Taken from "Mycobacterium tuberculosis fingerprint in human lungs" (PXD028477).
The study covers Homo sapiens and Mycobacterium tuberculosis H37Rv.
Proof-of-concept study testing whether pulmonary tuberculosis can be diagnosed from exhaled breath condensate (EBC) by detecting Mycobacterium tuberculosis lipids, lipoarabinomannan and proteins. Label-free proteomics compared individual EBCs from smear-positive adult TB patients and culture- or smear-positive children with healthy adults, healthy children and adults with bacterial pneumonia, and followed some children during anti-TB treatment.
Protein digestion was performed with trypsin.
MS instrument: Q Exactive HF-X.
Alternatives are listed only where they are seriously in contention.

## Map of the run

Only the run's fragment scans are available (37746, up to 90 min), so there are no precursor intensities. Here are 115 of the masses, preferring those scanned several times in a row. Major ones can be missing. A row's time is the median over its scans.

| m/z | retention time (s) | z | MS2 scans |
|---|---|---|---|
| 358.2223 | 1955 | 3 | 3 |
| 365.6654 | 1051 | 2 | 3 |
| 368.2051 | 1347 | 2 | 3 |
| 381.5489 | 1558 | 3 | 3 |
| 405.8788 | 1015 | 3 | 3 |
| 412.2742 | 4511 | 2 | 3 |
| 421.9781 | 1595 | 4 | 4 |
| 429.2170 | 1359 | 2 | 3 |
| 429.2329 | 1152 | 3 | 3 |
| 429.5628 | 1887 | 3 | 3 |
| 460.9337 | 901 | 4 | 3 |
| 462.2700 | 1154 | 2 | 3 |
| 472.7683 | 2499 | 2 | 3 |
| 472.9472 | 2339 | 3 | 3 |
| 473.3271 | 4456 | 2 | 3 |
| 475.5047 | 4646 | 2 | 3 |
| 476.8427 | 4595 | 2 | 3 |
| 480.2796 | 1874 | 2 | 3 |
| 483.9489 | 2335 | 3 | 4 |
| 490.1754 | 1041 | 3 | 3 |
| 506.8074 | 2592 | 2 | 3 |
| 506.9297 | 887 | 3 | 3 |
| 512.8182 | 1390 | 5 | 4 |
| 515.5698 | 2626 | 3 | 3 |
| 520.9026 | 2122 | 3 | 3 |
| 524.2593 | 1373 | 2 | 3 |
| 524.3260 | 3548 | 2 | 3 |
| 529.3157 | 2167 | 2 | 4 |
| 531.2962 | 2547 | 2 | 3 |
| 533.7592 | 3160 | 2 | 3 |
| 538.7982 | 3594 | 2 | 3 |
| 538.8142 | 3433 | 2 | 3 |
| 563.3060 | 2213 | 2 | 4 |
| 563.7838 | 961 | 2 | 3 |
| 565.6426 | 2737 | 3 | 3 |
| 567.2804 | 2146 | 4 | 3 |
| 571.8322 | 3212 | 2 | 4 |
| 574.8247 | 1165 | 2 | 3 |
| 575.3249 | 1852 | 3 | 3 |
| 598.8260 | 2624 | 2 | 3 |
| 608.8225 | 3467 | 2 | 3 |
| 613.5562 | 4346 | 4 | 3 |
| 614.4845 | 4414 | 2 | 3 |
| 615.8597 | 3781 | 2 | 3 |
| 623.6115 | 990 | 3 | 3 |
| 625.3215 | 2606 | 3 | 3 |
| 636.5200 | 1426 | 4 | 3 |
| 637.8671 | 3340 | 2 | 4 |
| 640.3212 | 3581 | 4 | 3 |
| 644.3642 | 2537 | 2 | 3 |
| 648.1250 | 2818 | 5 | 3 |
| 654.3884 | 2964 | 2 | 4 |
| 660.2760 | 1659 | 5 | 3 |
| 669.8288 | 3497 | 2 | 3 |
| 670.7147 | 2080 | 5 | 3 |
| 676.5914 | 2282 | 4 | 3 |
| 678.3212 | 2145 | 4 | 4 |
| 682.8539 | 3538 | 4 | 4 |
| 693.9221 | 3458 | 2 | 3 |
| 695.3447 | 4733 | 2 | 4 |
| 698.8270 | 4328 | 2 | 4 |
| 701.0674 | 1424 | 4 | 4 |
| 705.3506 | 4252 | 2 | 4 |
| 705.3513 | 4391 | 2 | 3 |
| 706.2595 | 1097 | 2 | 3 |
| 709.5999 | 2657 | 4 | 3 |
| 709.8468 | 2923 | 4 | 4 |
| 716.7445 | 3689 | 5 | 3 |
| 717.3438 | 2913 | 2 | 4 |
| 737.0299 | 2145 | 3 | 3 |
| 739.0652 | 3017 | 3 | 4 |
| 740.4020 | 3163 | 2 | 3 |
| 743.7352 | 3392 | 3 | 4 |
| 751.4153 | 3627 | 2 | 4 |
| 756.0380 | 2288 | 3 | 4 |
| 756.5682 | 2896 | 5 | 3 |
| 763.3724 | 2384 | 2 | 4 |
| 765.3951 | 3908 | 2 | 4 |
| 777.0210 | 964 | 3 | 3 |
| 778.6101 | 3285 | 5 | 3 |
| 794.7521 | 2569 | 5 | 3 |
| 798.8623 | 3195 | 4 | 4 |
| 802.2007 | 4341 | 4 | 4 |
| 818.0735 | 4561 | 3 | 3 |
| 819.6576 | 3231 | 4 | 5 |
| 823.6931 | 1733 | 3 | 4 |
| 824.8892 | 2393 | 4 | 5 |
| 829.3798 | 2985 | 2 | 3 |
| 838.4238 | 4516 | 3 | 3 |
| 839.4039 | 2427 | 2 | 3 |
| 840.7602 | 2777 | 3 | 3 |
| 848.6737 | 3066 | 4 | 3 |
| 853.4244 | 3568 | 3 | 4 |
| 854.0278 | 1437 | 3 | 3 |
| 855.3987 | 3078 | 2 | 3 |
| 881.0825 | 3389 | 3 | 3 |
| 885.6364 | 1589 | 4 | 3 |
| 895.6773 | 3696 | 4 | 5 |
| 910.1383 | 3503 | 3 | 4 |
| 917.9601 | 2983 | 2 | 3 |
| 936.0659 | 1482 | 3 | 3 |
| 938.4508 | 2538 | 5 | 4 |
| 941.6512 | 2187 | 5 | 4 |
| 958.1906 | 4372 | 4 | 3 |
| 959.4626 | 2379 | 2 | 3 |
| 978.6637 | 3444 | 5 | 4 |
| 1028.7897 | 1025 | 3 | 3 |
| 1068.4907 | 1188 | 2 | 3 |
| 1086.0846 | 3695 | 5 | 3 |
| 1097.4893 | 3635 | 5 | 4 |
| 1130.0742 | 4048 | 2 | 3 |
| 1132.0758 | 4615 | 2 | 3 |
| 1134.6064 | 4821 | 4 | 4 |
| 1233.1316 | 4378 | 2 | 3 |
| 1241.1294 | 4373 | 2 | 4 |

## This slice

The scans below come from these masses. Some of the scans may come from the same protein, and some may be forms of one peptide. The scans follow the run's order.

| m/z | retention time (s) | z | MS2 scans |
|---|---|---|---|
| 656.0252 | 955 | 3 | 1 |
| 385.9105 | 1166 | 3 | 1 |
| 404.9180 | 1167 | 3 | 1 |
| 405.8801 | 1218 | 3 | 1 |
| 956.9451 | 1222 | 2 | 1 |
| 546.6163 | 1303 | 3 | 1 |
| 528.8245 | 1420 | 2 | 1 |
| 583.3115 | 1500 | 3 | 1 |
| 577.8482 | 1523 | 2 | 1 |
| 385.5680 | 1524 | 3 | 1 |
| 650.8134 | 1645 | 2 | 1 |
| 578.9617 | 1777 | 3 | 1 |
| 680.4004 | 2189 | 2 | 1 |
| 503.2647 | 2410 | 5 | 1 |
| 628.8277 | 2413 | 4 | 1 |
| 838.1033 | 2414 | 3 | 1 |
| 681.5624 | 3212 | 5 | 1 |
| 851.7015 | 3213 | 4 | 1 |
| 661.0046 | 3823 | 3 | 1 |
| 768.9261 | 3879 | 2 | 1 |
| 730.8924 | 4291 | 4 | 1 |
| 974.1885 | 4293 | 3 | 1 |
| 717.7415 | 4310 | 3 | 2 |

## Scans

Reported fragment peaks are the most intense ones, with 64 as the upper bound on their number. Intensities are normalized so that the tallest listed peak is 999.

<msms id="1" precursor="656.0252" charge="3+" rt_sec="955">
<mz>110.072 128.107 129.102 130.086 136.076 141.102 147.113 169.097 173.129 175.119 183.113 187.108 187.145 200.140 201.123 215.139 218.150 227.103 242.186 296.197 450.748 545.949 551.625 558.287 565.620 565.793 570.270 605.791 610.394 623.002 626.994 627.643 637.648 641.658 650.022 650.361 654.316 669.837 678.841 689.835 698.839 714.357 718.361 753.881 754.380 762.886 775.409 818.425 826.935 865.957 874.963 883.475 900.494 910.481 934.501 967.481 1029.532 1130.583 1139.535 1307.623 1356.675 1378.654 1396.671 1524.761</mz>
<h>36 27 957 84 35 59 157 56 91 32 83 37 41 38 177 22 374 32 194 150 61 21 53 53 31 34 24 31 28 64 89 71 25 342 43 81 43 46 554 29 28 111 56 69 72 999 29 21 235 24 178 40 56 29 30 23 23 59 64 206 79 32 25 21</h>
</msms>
Fragment annotation: y1 (147.113) | y2 (218.150) | y5 (558.287) | y7 (900.494) | y7²⁺ (450.748) | y8 (1029.532) | y9 (1130.583) | y9²⁺ (565.793) | y11 (1356.675) | y11²⁺ (678.841) | y12²⁺ (714.357) | y13 (1524.761) | y13²⁺ (762.886) | y14²⁺ (826.935) | y14³⁺ (551.625) | y15²⁺ (883.475) | y16³⁺ (623.002) | b2 (201.123) | b6 (610.394) | b15²⁺ (874.963) | b16²⁺ (910.481) | y1-H2O (129.102) | y1-NH3 (130.086) | y2-H2O (200.140) | y11-H2O²⁺ (669.837) | y13-H2O²⁺ (753.881) | y13-NH3²⁺ (754.380) | y14-NH3²⁺ (818.425) | b2-H2O (183.113) | b3-H2O (296.197) | b15-H2O²⁺ (865.957) | a2 (173.129) | precursor-H2O³⁺ (650.022) | int(PA-CO) (141.102) | int(PA) (169.097) | int(TI-CO) (187.145) | int(TI) (215.139) | int(PE) (227.103) | int(IK) (242.186) | precursor-H2O³⁺ M+1 (650.361)
Sequence: VTIKPAPETEK[Carboxymethyl]RPQDAK, 70%
Protein: Complement C3 (C3, P01024), if the peptide is right

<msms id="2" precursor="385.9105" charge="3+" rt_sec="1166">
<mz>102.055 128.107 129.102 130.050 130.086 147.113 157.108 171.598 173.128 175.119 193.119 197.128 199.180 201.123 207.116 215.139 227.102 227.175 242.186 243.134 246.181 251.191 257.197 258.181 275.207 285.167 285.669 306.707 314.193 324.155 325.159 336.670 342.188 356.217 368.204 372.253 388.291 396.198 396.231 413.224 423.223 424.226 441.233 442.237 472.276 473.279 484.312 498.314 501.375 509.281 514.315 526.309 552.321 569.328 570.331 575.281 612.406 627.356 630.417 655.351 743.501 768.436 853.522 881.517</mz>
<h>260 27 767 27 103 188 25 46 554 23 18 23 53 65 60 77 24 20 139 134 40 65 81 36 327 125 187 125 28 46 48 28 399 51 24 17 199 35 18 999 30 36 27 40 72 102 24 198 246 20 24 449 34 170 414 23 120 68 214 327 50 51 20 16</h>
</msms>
Fragment annotation: y1 (147.113) | y2 (275.207) | y3 (388.291) | y4 (501.375) | y4²⁺ (251.191) | y5 (630.417) | y6 (743.501) | y6²⁺ (372.253) | b2 (285.167) | b3 (342.188) | b3²⁺ (171.598) | b4 (413.224) | b4²⁺ (207.116) | b5 (526.309) | b6 (655.351) | b7 (768.436) | b8 (881.517) | y1-H2O (129.102) | y1-NH3 (130.086) | y2-H2O (257.197) | y2-NH3 (258.181) | y5-H2O (612.406) | y5-H2O²⁺ (306.707) | b3-NH3 (325.159) | b4-NH3 (396.198) | b5-NH3 (509.281) | a3 (314.193) | a5 (498.314) | a6 (627.356) | a8 (853.522) | int(LI-CO) (199.180) | int(LE-CO) (215.139) | int(LI) (227.175) | int(IK) (242.186) | int(LE) (243.134) | int(LEL) (356.217) | int(ELIK) (484.312) | imm E (102.055)
Sequence: RQGALELIKK, 99%
Protein: Complement C3 (C3, P01024)

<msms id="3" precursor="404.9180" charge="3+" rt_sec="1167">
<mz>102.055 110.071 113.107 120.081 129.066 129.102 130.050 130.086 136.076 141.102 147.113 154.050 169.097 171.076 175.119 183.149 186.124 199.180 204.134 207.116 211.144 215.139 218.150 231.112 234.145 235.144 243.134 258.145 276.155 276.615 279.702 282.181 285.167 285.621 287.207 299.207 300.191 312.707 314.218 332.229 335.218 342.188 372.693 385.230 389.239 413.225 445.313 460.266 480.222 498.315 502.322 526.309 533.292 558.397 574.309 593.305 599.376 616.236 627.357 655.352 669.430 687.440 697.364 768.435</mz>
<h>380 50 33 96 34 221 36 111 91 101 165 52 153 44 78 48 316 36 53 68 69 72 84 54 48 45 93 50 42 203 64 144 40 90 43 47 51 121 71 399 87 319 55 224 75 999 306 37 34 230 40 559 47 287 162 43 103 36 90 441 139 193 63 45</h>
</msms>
Against scan 2, the neutral mass is about 57.02 Da heavier. Recurring here: scan 2's b2, b3, b4, b4²⁺, b5, b6, b7 and y1. Moved by the same mass, divided by the ion's charge: that scan's y2 to 332.229, y3 to 445.313, y4 to 558.397, y4²⁺ to 279.702, y5 to 687.440.
Fragment annotation: y1 (147.113) | y2 (332.229) | y3 (445.313) | y4 (558.397) | y4²⁺ (279.702) | y5 (687.440) | b2 (285.167) | b3 (342.188) | b4 (413.225) | b4²⁺ (207.116) | b5 (526.309) | b6 (655.352) | b7 (768.435) | y1-H2O (129.102) | y1-NH3 (130.086) | y2-H2O (314.218) | y5-H2O (669.430) | y5-H2O²⁺ (335.218) | a4 (385.230) | a5 (498.315) | a6 (627.357) | int(GA) (129.066) | int(LE-CO) (215.139) | int(LE) (243.134) | int(IK[Carbamidomethyl]) (299.207) | imm E (102.055)
Sequence: RQGALELIK[Carbamidomethyl]K, 75%
Protein: Complement C3 (C3, P01024), if the peptide is right

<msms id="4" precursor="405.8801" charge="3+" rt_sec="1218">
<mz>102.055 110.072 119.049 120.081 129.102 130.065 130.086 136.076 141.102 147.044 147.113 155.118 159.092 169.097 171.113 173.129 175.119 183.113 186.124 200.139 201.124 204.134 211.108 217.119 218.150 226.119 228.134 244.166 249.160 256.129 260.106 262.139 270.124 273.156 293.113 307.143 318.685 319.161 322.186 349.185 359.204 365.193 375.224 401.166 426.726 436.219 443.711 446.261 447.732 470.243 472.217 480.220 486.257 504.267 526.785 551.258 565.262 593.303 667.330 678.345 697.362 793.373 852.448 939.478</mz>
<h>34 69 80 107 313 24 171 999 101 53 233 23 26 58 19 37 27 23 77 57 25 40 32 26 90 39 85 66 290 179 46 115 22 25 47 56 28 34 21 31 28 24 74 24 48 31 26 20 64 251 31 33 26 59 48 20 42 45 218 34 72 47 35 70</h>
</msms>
Fragment annotation: y1 (147.113) | y2 (262.139) | y3 (375.224) | y4 (504.267) | y5 (667.330) | y6 (852.448) | y6²⁺ (426.726) | y7 (939.478) | y7²⁺ (470.243) | y8²⁺ (526.785) | y1-H2O (129.102) | y1-NH3 (130.086) | y4-H2O (486.257) | a2 (249.160) | int(IS-CO) (173.129) | int(IS-H2O) (183.113) | int(IS) (201.124) | int(SK[Carbamidomethyl]) (273.156) | int(YE) (293.113) | int(K[Carbamidomethyl]Y) (349.185) | int(SK[Carbamidomethyl]Y) (436.219) | int(SK[Carbamidomethyl]YE) (565.262) | imm E (102.055) | imm Y (136.076)
Sequence: YISK[Carbamidomethyl]YELDK, 90%
Protein: Complement C3 (C3, P01024)

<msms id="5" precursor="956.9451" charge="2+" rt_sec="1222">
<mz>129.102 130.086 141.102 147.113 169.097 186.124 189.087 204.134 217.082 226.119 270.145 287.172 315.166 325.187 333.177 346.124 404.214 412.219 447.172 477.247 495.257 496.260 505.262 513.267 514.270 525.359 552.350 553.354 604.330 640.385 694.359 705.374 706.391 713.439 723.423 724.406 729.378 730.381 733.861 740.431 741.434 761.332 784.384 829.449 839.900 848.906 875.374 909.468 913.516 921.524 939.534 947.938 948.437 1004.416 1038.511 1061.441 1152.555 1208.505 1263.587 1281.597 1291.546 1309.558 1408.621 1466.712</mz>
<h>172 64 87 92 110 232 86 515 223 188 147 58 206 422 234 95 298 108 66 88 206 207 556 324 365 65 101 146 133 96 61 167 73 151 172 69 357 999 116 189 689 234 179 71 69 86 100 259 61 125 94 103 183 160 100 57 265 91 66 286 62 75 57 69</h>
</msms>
Fragment annotation: y1 (147.113) | y2 (204.134) | y3 (333.177) | y4 (404.214) | y5 (505.262) | y6 (604.330) | y7 (705.374) | y9 (909.468) | y10 (1038.511) | y11 (1152.555) | y12 (1281.597) | y13 (1466.712) | y13²⁺ (733.861) | y14²⁺ (784.384) | y15²⁺ (848.906) | b2 (217.082) | b3 (346.124) | b4 (447.172) | b6 (761.332) | b7 (875.374) | b8 (1004.416) | b9 (1061.441) | b10 (1208.505) | b11 (1309.558) | b12 (1408.621) | y1-H2O (129.102) | y1-NH3 (130.086) | y2-H2O (186.124) | y3-H2O (315.166) | y12-H2O (1263.587) | y15-H2O²⁺ (839.900) | b11-H2O (1291.546) | a2 (189.087) | precursor-H2O²⁺ (947.938) | precursor-NH3²⁺ (948.437) | int(TK[Carbamidomethyl]) (287.172)
Sequence: SEETK[Carbamidomethyl]ENEGFTVTAEGK, 90%
Protein: Complement C3 (C3, P01024)

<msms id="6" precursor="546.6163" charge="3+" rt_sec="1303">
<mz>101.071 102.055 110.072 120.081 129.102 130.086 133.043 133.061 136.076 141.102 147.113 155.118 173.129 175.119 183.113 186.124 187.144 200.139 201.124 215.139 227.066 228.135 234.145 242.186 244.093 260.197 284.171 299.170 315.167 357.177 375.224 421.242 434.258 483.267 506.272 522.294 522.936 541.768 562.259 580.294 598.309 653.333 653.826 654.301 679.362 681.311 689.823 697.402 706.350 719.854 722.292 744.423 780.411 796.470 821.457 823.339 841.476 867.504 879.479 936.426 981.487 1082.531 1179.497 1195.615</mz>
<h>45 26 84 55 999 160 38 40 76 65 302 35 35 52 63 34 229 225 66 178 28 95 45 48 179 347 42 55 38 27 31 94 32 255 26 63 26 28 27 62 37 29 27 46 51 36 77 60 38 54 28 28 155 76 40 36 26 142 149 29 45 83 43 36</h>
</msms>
Fragment annotation: y1 (147.113) | y2 (260.197) | y3 (375.224) | y4 (522.294) | y6 (821.457) | y7 (981.487) | y8 (1082.531) | y8²⁺ (541.768) | y9 (1195.615) | y9²⁺ (598.309) | y11²⁺ (719.854) | y12³⁺ (522.936) | b2 (200.139) | b3 (315.167) | b11²⁺ (689.823) | y1-H2O (129.102) | y1-NH3 (130.086) | y2-H2O (242.186) | y10-H2O²⁺ (653.333) | y10-NH3²⁺ (653.826) | b2-NH3 (183.113) | b11-NH3²⁺ (681.311) | int(DQL) (357.177) | int(NK[Carbamidomethyl]FD) (562.259) | imm Q (101.071) | imm F (120.081) | imm C(cam) (133.043)
Sequence: AKDQLTC[Carbamidomethyl]NK[Carbamidomethyl]FDLK, 75%
Protein: Complement C3 (C3, P01024), if the peptide is right

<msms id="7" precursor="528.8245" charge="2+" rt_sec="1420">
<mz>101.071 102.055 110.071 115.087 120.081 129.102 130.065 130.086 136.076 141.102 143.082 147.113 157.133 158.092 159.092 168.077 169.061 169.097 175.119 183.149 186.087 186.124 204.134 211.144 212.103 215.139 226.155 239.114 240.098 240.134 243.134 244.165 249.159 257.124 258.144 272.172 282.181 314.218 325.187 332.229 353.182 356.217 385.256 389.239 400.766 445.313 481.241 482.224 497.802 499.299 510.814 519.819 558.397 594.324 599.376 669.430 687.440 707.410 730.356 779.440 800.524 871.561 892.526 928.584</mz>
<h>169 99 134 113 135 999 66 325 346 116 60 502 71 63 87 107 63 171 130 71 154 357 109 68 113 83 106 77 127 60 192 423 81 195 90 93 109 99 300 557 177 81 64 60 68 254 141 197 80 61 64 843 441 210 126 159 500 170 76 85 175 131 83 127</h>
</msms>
Fragment annotation: y1 (147.113) | y2 (332.229) | y3 (445.313) | y4 (558.397) | y5 (687.440) | y6 (800.524) | y6²⁺ (400.766) | y7 (871.561) | y8 (928.584) | b2 (186.087) | b3 (257.124) | y1-H2O (129.102) | y1-NH3 (130.086) | y2-H2O (314.218) | y5-H2O (669.430) | b2-H2O (168.077) | b2-NH3 (169.061) | b3-H2O (239.114) | b3-NH3 (240.098) | b4-NH3 (353.182) | b5-H2O (481.241) | b5-NH3 (482.224) | b6-H2O (594.324) | b7-H2O (707.410) | b8-H2O (892.526) | a1 (101.071) | a2 (158.092) | precursor-H2O²⁺ (519.819) | int(LE-CO) (215.139) | int(LE) (243.134) | int(LEL) (356.217) | imm E (102.055)
Sequence: QGALELIK[Carbamidomethyl]K, 75%
Protein: Complement C3 (C3, P01024), if the peptide is right

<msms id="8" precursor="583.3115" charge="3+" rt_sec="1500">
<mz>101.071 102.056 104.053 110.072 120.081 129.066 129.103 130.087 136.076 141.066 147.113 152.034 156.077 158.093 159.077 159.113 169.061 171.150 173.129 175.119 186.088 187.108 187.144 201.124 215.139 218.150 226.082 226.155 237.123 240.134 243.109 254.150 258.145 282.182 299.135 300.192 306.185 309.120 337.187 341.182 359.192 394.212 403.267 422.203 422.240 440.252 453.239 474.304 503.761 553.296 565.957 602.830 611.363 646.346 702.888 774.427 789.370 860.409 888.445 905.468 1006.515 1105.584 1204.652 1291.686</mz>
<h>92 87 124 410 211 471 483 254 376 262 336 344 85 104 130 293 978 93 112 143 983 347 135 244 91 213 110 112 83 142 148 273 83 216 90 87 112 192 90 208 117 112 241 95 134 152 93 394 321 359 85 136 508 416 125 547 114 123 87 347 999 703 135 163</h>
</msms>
Fragment annotation: y1 (147.113) | y2 (218.150) | y3 (403.267) | y4 (474.304) | y5 (611.363) | y5²⁺ (306.185) | y6 (774.427) | y7 (905.468) | y7²⁺ (453.239) | y8 (1006.515) | y8²⁺ (503.761) | y9 (1105.584) | y9²⁺ (553.296) | y10 (1204.652) | y10²⁺ (602.830) | y11 (1291.686) | y11²⁺ (646.346) | y12²⁺ (702.888) | b2 (186.088) | b3 (243.109) | y1-H2O (129.103) | y1-NH3 (130.087) | y2-NH3 (201.124) | y7-NH3 (888.445) | b2-NH3 (169.061) | b3-NH3 (226.082) | a2 (158.093) | int(GT-H2O) (141.066) | int(GT) (159.077) | int(SV-CO) (159.113) | int(SV) (187.108) | int(TL-CO) (187.144) | int(TL) (215.139) | int(LSV-H2O) (282.182) | int(LSV) (300.192) | int(GTLS) (359.192) | imm Q (101.071) | imm M (104.053) | imm H (110.072) | imm Y (136.076)
Sequence: GQGTLSVVTMYHAK[Carbamidomethyl]AK, 90%
Protein: Complement C3 (C3, P01024)

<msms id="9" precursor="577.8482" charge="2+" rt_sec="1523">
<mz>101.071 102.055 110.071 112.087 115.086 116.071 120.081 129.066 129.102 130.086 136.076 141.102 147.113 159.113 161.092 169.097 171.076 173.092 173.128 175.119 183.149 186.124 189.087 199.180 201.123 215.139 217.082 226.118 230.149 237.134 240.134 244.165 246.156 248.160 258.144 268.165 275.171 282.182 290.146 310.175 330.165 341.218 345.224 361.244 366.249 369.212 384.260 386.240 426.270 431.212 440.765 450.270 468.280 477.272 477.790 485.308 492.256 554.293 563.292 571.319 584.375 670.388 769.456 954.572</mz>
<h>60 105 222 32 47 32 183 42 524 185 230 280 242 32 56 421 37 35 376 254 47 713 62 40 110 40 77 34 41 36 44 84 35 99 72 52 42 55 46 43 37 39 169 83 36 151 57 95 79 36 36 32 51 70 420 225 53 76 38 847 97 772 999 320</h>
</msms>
Fragment annotation: y1 (175.119) | y3 (345.224) | y5 (571.319) | y6 (670.388) | y7 (769.456) | y8 (954.572) | y8²⁺ (477.790) | b2 (201.123) | b3 (386.240) | b4 (485.308) | b5 (584.375) | b6²⁺ (341.218) | y5-NH3 (554.293) | b3-NH3 (369.212) | b4-NH3 (468.280) | a2 (173.128) | int(K[Carbamidomethyl]VV) (384.260) | imm E (102.055) | imm R-NH3 (112.087)
Sequence: SLK[Carbamidomethyl]VVPEGIR, 90%
Protein: Complement C3 (C3, P01024)

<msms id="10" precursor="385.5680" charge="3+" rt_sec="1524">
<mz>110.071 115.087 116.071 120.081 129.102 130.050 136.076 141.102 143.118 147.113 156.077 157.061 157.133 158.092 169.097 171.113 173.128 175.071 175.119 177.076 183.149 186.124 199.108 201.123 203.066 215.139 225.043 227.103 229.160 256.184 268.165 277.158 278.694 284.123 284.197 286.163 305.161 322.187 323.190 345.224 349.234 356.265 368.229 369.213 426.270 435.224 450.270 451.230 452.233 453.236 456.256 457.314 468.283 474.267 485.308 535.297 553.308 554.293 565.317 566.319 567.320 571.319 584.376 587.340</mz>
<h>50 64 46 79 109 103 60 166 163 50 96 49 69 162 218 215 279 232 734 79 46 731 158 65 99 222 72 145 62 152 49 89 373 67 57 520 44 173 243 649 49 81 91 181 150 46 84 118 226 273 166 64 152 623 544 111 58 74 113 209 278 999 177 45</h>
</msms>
The same neutral mass as scan 9, at another charge and at about the same time. Shared peaks include scan 9's b2, b4, b5, y1, y3 and y5.
Fragment annotation: y1 (175.119) | y3 (345.224) | y4 (474.267) | y5 (571.319) | y5²⁺ (286.163) | b2 (201.123) | b4 (485.308) | b5 (584.376) | y1-NH3 (158.092) | y4-H2O (456.256) | y5-H2O (553.308) | y5-NH3 (554.293) | y5-H2O²⁺ (277.158) | b3-H2O (368.229) | b3-NH3 (369.213) | b4-NH3 (468.283) | a2 (173.128) | a4 (457.314) | int(GI-CO) (143.118) | int(GI) (171.113) | int(PE-CO) (199.108) | int(PE) (227.103) | int(PEG) (284.123)
Sequence: SLK[Carbamidomethyl]VVPEGIR, 70%; or [Carbamidomethyl]-SLKVVPEGIR, 5%
These differ only in where the modification sits.
Protein: Complement C3 (C3, P01024), if the peptide is right

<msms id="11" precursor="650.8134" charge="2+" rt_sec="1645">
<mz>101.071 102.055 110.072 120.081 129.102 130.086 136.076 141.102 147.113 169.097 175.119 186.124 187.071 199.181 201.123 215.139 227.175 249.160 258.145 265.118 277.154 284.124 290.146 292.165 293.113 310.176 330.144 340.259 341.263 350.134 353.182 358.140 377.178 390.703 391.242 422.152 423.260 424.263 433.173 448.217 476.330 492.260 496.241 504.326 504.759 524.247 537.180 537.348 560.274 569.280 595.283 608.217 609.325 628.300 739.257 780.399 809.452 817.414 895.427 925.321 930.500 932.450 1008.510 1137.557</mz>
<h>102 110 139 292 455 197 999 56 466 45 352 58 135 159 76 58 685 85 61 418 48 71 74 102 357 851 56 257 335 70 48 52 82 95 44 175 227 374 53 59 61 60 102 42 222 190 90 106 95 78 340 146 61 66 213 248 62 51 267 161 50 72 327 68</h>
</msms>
Fragment annotation: y1 (175.119) | y2 (290.146) | y3 (377.178) | y4 (524.247) | y5 (595.283) | y6 (780.399) | y6²⁺ (390.703) | y7 (895.427) | y7²⁺ (448.217) | y8 (1008.510) | y8²⁺ (504.759) | y9 (1137.557) | y9²⁺ (569.280) | b2 (293.113) | y8-NH3²⁺ (496.241) | y9-H2O²⁺ (560.274) | a2 (265.118) | int(FSD) (350.134) | imm E (102.055) | imm F (120.081) | imm Y (136.076)
Sequence: YELDK[Carbamidomethyl]AFSDR, 75%
Protein: Complement C3 (C3, P01024), if the peptide is right

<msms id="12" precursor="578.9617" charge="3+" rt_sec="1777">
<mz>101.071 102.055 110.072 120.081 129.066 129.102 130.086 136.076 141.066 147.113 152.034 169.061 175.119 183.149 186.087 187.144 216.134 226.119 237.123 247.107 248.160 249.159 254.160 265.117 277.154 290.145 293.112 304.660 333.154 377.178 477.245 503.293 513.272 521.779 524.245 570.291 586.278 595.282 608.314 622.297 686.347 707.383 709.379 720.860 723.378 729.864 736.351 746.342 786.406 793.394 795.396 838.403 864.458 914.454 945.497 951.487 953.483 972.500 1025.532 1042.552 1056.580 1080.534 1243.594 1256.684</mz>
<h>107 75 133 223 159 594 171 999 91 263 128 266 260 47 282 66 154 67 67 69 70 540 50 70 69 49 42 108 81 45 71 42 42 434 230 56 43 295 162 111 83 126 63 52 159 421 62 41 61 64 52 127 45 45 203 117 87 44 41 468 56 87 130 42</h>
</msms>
Compared with scan 4, the neutral mass is about 519.24 Da heavier. Shifted by that mass, divided by the ion's charge: that scan's y6²⁺ to 686.347 (y11²⁺ here), y7²⁺ to 729.864 (y12²⁺ here), y8²⁺ to 786.406 (y13²⁺ here).
Fragment annotation: y1 (175.119) | y2 (290.145) | y3 (377.178) | y4 (524.245) | y5 (595.282) | y6 (723.378) | y7 (838.403) | y8 (951.487) | y9 (1080.534) | y10 (1243.594) | y10²⁺ (622.297) | y11²⁺ (686.347) | y12²⁺ (729.864) | y13²⁺ (786.406) | b2 (277.154) | y12-H2O²⁺ (720.860) | a2 (249.159) | int(SK) (216.134) | int(YE-CO) (265.117) | int(YE) (293.112) | imm E (102.055) | imm F (120.081) | imm Y (136.076)
Sequence: YISKYELDKAFSDR, 99%
Protein: Complement C3 (C3, P01024)
Another precursor seems to contribute: GQPREPQVYTLPPSRDELTK, charge 4, m/z 578.56; its peaks: y1 (147.113) | b2 (186.087) | y2 (248.160) | b7 (793.394) | y8 (945.497) | y9 (1042.552) | y11 (1256.684)

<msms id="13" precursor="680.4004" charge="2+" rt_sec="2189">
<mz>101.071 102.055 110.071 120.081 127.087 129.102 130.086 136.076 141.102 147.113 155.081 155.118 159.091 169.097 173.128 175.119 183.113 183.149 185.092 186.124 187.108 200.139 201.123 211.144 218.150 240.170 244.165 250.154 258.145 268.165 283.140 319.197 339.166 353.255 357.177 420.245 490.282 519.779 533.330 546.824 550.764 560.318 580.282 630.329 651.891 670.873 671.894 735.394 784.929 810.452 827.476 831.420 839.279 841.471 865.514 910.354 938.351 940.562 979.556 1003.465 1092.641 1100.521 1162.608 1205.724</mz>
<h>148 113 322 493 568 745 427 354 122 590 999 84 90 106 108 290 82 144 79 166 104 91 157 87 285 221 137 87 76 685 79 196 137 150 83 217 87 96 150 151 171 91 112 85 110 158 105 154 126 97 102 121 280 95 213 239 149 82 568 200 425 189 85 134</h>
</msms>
Fragment annotation: y1 (147.113) | y2 (218.150) | y3 (319.197) | y4 (420.245) | y5 (533.330) | y7 (865.514) | y8 (979.556) | y8²⁺ (490.282) | y9 (1092.641) | y9²⁺ (546.824) | y10 (1205.724) | y11²⁺ (651.891) | b2 (155.081) | b3 (268.165) | b7 (827.476) | b8 (940.562) | y1-H2O (129.102) | y1-NH3 (130.086) | y2-H2O (200.139) | y2-NH3 (201.123) | b3-H2O (250.154) | b7-NH3 (810.452) | a2 (127.087) | a3 (240.170) | precursor-NH3²⁺ (671.894) | int(PL-CO) (183.149) | int(PL) (211.144) | int(LNK[Carbamidomethyl]F) (560.318) | imm F (120.081)
Sequence: GPLLNK[Carbamidomethyl]FLTTAK, 75%
Protein: Complement C3 (C3, P01024), if the peptide is right

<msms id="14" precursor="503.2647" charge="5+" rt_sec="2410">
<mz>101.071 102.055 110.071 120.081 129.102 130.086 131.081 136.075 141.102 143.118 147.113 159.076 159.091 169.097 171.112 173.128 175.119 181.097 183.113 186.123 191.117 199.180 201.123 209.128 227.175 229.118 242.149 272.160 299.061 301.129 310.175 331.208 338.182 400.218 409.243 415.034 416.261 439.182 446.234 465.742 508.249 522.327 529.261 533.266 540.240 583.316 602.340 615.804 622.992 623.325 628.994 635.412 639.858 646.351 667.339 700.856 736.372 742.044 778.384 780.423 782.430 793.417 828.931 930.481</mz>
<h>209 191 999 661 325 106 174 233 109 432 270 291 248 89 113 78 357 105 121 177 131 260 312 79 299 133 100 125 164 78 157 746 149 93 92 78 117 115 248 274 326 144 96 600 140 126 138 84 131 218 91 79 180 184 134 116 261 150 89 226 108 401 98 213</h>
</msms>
Fragment annotation: y1 (175.119) | y3 (331.208) | y4 (446.234) | y5 (533.266) | y6 (646.351) | y7 (793.417) | y8 (930.481) | y8²⁺ (465.742) | y10²⁺ (615.804) | y12²⁺ (700.856) | y13²⁺ (736.372) | y14²⁺ (828.931) | y16³⁺ (628.994) | b2 (159.076) | b3 (272.160) | b4 (400.218) | b5 (529.261) | b16³⁺ (622.992) | b11-H2O²⁺ (583.316) | a2 (131.081) | int(GL-CO) (143.118) | int(GL) (171.112) | int(IS-CO) (173.128) | int(IS-H2O) (183.113) | int(IS) (201.123) | int(EV) (229.118) | int(LQ) (242.149) | int(YH) (301.129) | imm Q (101.071) | imm E (102.055) | imm H (110.071) | imm F (120.081) | imm Y (136.075) | b16³⁺ M+1 (623.325)
Sequence: TGLQEVEVK[Carbamidomethyl]AAVYHHFISDGVR, 90%
Protein: Complement C3 (C3, P01024)

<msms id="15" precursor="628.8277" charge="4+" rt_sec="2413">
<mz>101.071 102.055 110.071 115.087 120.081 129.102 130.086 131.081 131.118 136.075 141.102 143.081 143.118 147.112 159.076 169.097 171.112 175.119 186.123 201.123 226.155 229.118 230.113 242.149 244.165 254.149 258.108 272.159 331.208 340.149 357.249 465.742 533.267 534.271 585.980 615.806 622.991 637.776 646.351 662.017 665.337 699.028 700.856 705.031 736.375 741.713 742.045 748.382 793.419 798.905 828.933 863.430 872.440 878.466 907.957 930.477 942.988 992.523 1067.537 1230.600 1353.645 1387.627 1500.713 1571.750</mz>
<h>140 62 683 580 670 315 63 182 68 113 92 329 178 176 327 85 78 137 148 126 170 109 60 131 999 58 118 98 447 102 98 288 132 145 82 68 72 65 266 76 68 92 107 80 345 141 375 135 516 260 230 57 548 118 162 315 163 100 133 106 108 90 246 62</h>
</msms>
Same neutral mass as scan 14, in a different charge state and at about the same time. Recurring here: scan 14's y6, y7, y8, y8²⁺, y10²⁺, y12²⁺, y13²⁺ and y14²⁺.
Fragment annotation: y1 (175.119) | y3 (331.208) | y5 (533.267) | y6 (646.351) | y7 (793.419) | y8 (930.477) | y8²⁺ (465.742) | y9 (1067.537) | y9²⁺ (534.271) | y10 (1230.600) | y10²⁺ (615.806) | y11²⁺ (665.337) | y12²⁺ (700.856) | y13²⁺ (736.375) | y14²⁺ (828.933) | y15²⁺ (878.466) | y15³⁺ (585.980) | y16²⁺ (942.988) | y17²⁺ (992.523) | y17³⁺ (662.017) | y18³⁺ (705.031) | b2 (159.076) | b3 (272.159) | b16³⁺ (622.991) | b3-H2O (254.149) | a2 (131.081) | a3 (244.165) | int(AA-CO) (115.087) | int(AA) (143.081) | int(GL-CO) (143.118) | int(GL) (171.112) | int(IS) (201.123) | int(EV) (229.118) | int(QE-CO) (230.113) | int(LQ) (242.149) | int(QE) (258.108) | imm Q (101.071) | imm E (102.055) | imm H (110.071) | imm F (120.081) | imm Y (136.075)
Sequence: TGLQEVEVK[Carbamidomethyl]AAVYHHFISDGVR, 90%
Protein: Complement C3 (C3, P01024)

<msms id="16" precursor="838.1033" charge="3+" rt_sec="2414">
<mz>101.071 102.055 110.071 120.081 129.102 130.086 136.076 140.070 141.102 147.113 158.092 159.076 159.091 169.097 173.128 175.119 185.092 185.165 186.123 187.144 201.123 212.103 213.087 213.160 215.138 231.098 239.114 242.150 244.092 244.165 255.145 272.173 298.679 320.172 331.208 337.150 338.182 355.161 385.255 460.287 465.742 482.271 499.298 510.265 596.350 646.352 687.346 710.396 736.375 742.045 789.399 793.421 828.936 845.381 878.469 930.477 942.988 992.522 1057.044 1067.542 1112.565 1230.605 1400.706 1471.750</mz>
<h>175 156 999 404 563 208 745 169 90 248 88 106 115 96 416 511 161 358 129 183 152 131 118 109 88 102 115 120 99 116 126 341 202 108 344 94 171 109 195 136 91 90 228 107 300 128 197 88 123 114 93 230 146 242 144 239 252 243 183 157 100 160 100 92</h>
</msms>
Same neutral mass as scan 14, in a different charge state and at about the same time. The peaks in common include that scan's y1, y3, y6, y7, y8, y8²⁺, y13²⁺ and y14²⁺.
Fragment annotation: y1 (175.119) | y3 (331.208) | y6 (646.352) | y7 (793.421) | y8 (930.477) | y8²⁺ (465.742) | y9 (1067.542) | y10 (1230.605) | y12 (1400.706) | y13 (1471.750) | y13²⁺ (736.375) | y14²⁺ (828.936) | y15²⁺ (878.469) | y16²⁺ (942.988) | y17²⁺ (992.522) | y18²⁺ (1057.044) | b2 (159.076) | y1-NH3 (158.092) | y19-NH3²⁺ (1112.565) | a3 (244.165) | int(IS-CO) (173.128) | int(IS) (201.123) | int(LQ) (242.150) | imm Q (101.071) | imm E (102.055) | imm H (110.071) | imm F (120.081) | imm Y (136.076)
Sequence: TGLQEVEVK[Carbamidomethyl]AAVYHHFISDGVR, 90%
Protein: Complement C3 (C3, P01024)

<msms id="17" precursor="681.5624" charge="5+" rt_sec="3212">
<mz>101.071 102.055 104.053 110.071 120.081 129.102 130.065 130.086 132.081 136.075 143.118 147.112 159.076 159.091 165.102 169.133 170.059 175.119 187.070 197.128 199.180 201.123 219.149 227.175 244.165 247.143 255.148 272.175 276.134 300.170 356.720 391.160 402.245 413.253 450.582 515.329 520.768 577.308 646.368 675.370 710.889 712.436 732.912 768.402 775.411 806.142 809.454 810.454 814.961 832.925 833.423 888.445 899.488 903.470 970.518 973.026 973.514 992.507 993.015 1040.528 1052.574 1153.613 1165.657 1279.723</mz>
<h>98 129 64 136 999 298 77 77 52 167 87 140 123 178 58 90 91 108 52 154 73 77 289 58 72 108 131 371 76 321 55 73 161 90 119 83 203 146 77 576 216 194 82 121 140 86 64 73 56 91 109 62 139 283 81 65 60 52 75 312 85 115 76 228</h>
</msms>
Fragment annotation: y1 (175.119) | y4 (402.245) | y5 (515.329) | y6 (646.368) | y7 (775.411) | y8 (903.470) | y9 (1040.528) | y9²⁺ (520.768) | y10 (1153.613) | y10²⁺ (577.308) | y12²⁺ (675.370) | y12³⁺ (450.582) | y13²⁺ (710.889) | y14²⁺ (768.402) | y15²⁺ (832.925) | b2 (300.170) | b3 (413.253) | b12²⁺ (732.912) | b16²⁺ (992.507) | y16-NH3²⁺ (888.445) | a2 (272.175) | int(DA-CO) (159.076) | int(PV-CO) (169.133) | int(DA) (187.070) | int(PV) (197.128) | int(LI-CO) (199.180) | int(VF-CO) (219.149) | int(LI) (227.175) | int(VF) (247.143) | int(FQ) (276.134) | imm Q (101.071) | imm E (102.055) | imm M (104.053) | imm H (110.071) | imm F (120.081) | imm W (159.091) | y15²⁺ M+1 (833.423) | b16²⁺ M+1 (993.015)
Sequence: WLILEK[Carbamidomethyl]QKPDGVFQEDAPVIHQEMIGGLR, 35%; or WLILEKQK[Carbamidomethyl]PDGVFQEDAPVIHQEMIGGLR, 35%
These differ only in where the modification sits.
Protein: Complement C3 (C3, P01024), if the peptide is right

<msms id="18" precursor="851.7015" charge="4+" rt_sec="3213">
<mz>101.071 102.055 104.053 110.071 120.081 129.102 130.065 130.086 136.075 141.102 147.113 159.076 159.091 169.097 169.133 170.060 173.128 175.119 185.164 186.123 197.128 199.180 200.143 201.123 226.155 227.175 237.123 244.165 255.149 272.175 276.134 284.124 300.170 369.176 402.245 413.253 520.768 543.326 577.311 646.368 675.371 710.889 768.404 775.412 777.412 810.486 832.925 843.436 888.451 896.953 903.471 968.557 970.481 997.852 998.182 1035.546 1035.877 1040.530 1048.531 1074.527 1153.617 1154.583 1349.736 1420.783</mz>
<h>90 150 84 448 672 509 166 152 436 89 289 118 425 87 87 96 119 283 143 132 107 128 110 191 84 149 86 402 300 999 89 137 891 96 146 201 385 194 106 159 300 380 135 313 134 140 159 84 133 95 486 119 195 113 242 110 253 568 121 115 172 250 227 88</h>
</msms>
Fragment annotation: y1 (175.119) | y4 (402.245) | y6 (646.368) | y7 (775.412) | y8 (903.471) | y9 (1040.530) | y9²⁺ (520.768) | y10 (1153.617) | y10²⁺ (577.311) | y12 (1349.736) | y12²⁺ (675.371) | y13 (1420.783) | y13²⁺ (710.889) | y14²⁺ (768.404) | y15²⁺ (832.925) | y16²⁺ (896.953) | y17²⁺ (970.481) | y19²⁺ (1048.531) | y21²⁺ (1154.583) | y26³⁺ (997.852) | y27³⁺ (1035.546) | b2 (300.170) | b3 (413.253) | b7 (968.557) | a2 (272.175) | int(AP-CO) (141.102) | int(AP) (169.097) | int(PV-CO) (169.133) | int(PV) (197.128) | int(LI-CO) (199.180) | int(KP) (226.155) | int(LI) (227.175) | int(FQ) (276.134) | int(DAP) (284.124) | int(PDGV) (369.176) | imm Q (101.071) | imm E (102.055) | imm M (104.053) | imm H (110.071) | imm F (120.081) | imm W (159.091) | y26³⁺ M+1 (998.182) | y27³⁺ M+1 (1035.877)
Sequence: WLILEK[Carbamidomethyl]QKPDGVFQEDAPVIHQEMIGGLR, 55%; or WLILEKQK[Carbamidomethyl]PDGVFQEDAPVIHQEMIGGLR, 10%
These differ only in where the modification sits.
Protein: Complement C3 (C3, P01024), if the peptide is right

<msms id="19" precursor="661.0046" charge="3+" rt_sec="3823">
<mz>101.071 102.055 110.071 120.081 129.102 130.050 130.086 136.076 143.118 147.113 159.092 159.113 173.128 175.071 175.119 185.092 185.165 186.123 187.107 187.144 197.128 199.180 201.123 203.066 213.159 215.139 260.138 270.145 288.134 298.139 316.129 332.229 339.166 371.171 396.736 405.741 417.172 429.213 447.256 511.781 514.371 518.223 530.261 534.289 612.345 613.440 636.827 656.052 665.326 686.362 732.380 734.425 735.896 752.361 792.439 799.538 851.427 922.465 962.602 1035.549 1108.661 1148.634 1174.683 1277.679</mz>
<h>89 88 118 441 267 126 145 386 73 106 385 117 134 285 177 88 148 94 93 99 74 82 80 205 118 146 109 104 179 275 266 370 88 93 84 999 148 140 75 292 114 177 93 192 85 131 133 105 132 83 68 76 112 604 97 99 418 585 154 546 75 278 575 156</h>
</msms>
Fragment annotation: y1 (147.113) | y2 (332.229) | y3 (447.256) | y4 (534.289) | y5 (665.326) | y6 (752.361) | y7 (851.427) | y8 (922.465) | y9 (1035.549) | y10 (1148.634) | y11 (1277.679) | y12²⁺ (732.380) | b2 (203.066) | y1-H2O (129.102) | y1-NH3 (130.086) | b3-H2O (298.139) | a2 (175.071) | int(WEI) (429.213) | int(TTWE) (518.223) | int(TWEI) (530.261) | imm E (102.055) | imm W (159.092)
Sequence: DSITTWEILAVSMSDK[Carbamidomethyl]K, 90%
Protein: Complement C3 (C3, P01024)

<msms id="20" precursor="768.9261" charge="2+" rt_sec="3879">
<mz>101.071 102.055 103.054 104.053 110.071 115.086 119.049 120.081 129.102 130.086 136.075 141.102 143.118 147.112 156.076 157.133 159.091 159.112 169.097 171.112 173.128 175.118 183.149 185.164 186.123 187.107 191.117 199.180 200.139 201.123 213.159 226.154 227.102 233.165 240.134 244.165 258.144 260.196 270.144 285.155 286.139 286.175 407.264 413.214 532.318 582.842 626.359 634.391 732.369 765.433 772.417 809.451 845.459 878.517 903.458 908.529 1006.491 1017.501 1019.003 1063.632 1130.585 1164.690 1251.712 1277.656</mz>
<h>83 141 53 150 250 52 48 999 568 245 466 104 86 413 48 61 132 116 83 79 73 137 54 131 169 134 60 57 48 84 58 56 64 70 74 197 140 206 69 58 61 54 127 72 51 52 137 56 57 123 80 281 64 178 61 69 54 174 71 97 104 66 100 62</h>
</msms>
Fragment annotation: y1 (147.112) | y2 (260.196) | y3 (407.264) | y5 (634.391) | y6 (765.433) | y7 (878.517) | b3 (285.155) | b7 (772.417) | b8 (903.458) | b9 (1017.501) | b10 (1130.585) | b11 (1277.656) | y1-H2O (129.102) | y1-NH3 (130.086) | int(GIS-H2O) (240.134) | int(GIS) (258.144) | imm M (104.053) | imm F (120.081)
Sequence: NGISTK[Carboxymethyl]LMNIFLK, 70%
Protein: Complement C3 (C3, P01024), if the peptide is right

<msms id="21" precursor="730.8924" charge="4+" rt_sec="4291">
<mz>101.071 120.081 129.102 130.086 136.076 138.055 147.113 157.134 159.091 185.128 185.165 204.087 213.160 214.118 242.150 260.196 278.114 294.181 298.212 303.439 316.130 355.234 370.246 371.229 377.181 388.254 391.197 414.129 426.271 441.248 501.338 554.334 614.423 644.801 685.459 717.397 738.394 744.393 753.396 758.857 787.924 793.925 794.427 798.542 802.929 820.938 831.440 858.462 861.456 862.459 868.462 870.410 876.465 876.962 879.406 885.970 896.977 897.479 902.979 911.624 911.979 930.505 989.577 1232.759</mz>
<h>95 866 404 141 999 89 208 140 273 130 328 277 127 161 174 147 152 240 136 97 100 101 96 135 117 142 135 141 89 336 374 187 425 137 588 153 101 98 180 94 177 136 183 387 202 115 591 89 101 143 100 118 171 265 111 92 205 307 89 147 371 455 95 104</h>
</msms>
Fragment annotation: y1 (147.113) | y2 (260.196) | y3 (388.254) | y4 (501.338) | y5 (614.423) | y6 (685.459) | y7 (798.542) | y8 (911.624) | y11 (1232.759) | b2 (316.130) | b10²⁺ (644.801) | b12²⁺ (758.857) | y1-H2O (129.102) | y1-NH3 (130.086) | y3-H2O (370.246) | y3-NH3 (371.229) | b15-H2O²⁺ (879.406) | int(ALL) (298.212) | int(LLQ) (355.234) | int(YNV) (377.181) | int(LYN) (391.197) | int(ALLQ) (426.271) | imm Q (101.071) | imm Y (136.076) | imm W (159.091)
Sequence: WEDPGK[Carbamidomethyl]QLYNVEATSYALLALLQLK, 65%
Protein: Complement C3 (C3, P01024), if the peptide is right

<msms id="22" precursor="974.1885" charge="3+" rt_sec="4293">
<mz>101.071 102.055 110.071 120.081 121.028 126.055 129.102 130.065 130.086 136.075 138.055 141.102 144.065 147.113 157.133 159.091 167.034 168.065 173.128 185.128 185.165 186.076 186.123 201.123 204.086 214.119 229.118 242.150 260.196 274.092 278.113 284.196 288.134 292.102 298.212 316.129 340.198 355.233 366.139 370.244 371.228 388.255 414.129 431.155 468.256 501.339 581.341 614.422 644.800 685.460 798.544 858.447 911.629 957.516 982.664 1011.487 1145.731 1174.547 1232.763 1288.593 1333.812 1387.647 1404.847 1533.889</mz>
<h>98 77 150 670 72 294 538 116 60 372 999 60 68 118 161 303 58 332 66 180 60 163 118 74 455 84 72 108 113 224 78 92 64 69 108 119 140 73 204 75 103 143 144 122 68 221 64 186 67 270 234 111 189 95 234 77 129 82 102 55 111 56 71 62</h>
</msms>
Fragment annotation: y1 (147.113) | y2 (260.196) | y3 (388.255) | y4 (501.339) | y5 (614.422) | y6 (685.460) | y7 (798.544) | y8 (911.629) | y9 (982.664) | y10 (1145.731) | y11 (1232.763) | y12 (1333.812) | y13 (1404.847) | y14 (1533.889) | b2 (316.129) | b3 (431.155) | b8 (1011.487) | b9 (1174.547) | b10 (1288.593) | b10²⁺ (644.800) | y1-H2O (129.102) | y1-NH3 (130.086) | y3-H2O (370.244) | y3-NH3 (371.228) | a2 (288.134) | int(ALL) (298.212) | int(PGK[Carbamidomethyl]) (340.198) | int(LLQ) (355.233) | int(PGK[Carbamidomethyl]Q) (468.256) | int(PGK[Carbamidomethyl]QL) (581.341) | imm Q (101.071) | imm E (102.055) | imm Y (136.075) | imm W (159.091)
Sequence: WEDPGK[Carbamidomethyl]QLYNVEATSYALLALLQLK, 70%
Protein: Complement C3 (C3, P01024), if the peptide is right

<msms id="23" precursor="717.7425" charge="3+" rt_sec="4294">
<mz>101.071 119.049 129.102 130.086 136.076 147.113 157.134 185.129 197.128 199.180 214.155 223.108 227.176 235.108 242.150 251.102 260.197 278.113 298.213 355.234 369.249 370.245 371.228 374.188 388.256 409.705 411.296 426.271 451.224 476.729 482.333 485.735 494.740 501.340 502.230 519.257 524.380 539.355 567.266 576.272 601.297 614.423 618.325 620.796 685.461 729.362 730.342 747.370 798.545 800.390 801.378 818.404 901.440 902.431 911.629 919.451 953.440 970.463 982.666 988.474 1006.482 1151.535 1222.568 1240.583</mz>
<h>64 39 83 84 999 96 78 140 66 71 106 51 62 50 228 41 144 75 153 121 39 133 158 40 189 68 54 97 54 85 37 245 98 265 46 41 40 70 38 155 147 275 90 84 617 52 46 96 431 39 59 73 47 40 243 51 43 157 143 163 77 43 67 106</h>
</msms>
Fragment annotation: y1 (147.113) | y2 (260.197) | y3 (388.256) | y4 (501.340) | y5 (614.423) | y6 (685.461) | y7 (798.545) | y8 (911.629) | y9 (982.666) | b2 (242.150) | b4 (519.257) | b5 (618.325) | b6 (747.370) | b7 (818.404) | b8 (919.451) | b9 (1006.482) | b11 (1240.583) | y1-H2O (129.102) | y1-NH3 (130.086) | y3-H2O (370.245) | y3-NH3 (371.228) | b4-NH3 (502.230) | b5-NH3 (601.297) | b6-H2O (729.362) | b6-NH3 (730.342) | b7-H2O (800.390) | b7-NH3 (801.378) | b8-H2O (901.440) | b8-NH3 (902.431) | b9-H2O (988.474) | b10-H2O (1151.535) | b11-H2O (1222.568) | a1 (101.071) | a2 (214.155) | int(AL-CO) (157.134) | int(AL) (185.129) | int(LL-CO) (199.180) | int(SY-CO) (223.108) | int(LL) (227.176) | int(YA) (235.108) | int(SY) (251.102) | int(YN) (278.113) | int(ALL) (298.213) | int(LLQ) (355.234) | int(ALLA) (369.249) | int(LLAL) (411.296) | int(ALLQ) (426.271) | imm Y (136.076)
Sequence: QLYNVEATSYALLALLQLK, 99%
Protein: Complement C3 (C3, P01024)

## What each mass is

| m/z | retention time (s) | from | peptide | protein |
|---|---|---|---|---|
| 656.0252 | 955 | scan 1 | VTIKPAPETEK[Carboxymethyl]RPQDAK (uncertain) | C3, if the peptide is right |
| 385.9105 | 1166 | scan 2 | RQGALELIKK | C3 |
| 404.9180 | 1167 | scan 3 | RQGALELIK[Carbamidomethyl]K (uncertain) | C3, if the peptide is right |
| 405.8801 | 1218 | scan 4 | YISK[Carbamidomethyl]YELDK | C3 |
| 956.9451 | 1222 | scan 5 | SEETK[Carbamidomethyl]ENEGFTVTAEGK | C3 |
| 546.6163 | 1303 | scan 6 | AKDQLTC[Carbamidomethyl]NK[Carbamidomethyl]FDLK (uncertain) | C3, if the peptide is right |
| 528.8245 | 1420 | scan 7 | QGALELIK[Carbamidomethyl]K (uncertain) | C3, if the peptide is right |
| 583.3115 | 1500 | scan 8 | GQGTLSVVTMYHAK[Carbamidomethyl]AK | C3 |
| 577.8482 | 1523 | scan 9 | SLK[Carbamidomethyl]VVPEGIR | C3 |
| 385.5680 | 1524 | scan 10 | SLK[Carbamidomethyl]VVPEGIR (uncertain) | C3, if the peptide is right |
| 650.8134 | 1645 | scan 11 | YELDK[Carbamidomethyl]AFSDR (uncertain) | C3, if the peptide is right |
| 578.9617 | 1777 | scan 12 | YISKYELDKAFSDR | C3 |
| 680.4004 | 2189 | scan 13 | GPLLNK[Carbamidomethyl]FLTTAK (uncertain) | C3, if the peptide is right |
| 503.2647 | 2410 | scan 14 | TGLQEVEVK[Carbamidomethyl]AAVYHHFISDGVR | C3 |
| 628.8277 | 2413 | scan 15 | TGLQEVEVK[Carbamidomethyl]AAVYHHFISDGVR | C3 |
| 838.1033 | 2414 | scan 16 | TGLQEVEVK[Carbamidomethyl]AAVYHHFISDGVR | C3 |
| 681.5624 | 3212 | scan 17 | WLILEK[Carbamidomethyl]QKPDGVFQEDAPVIHQEMIGGLR (only a guess) | C3, if the peptide is right |
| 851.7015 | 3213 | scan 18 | WLILEK[Carbamidomethyl]QKPDGVFQEDAPVIHQEMIGGLR (uncertain) | C3, if the peptide is right |
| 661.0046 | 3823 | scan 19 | DSITTWEILAVSMSDK[Carbamidomethyl]K | C3 |
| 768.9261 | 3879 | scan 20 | NGISTK[Carboxymethyl]LMNIFLK (uncertain) | C3, if the peptide is right |
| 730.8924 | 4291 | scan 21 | WEDPGK[Carbamidomethyl]QLYNVEATSYALLALLQLK (uncertain) | C3, if the peptide is right |
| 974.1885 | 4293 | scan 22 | WEDPGK[Carbamidomethyl]QLYNVEATSYALLALLQLK (uncertain) | C3, if the peptide is right |
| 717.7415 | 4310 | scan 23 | QLYNVEATSYALLALLQLK | C3 |

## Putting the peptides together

- Scans 2, 4, 5, 8, 9, 12, 14, 15, 16, 19 and 23: 9 peptides of Complement C3 (C3, P01024). These scans cover residues 797-813, 905-926, 928-937, 1042-1051, 1226-1244, 1321-1353 and 1428-1441 of its 1663 residues. Scans 1, 3, 6, 7, 10, 11, 13, 17, 18, 20, 21 and 22 may belong here too.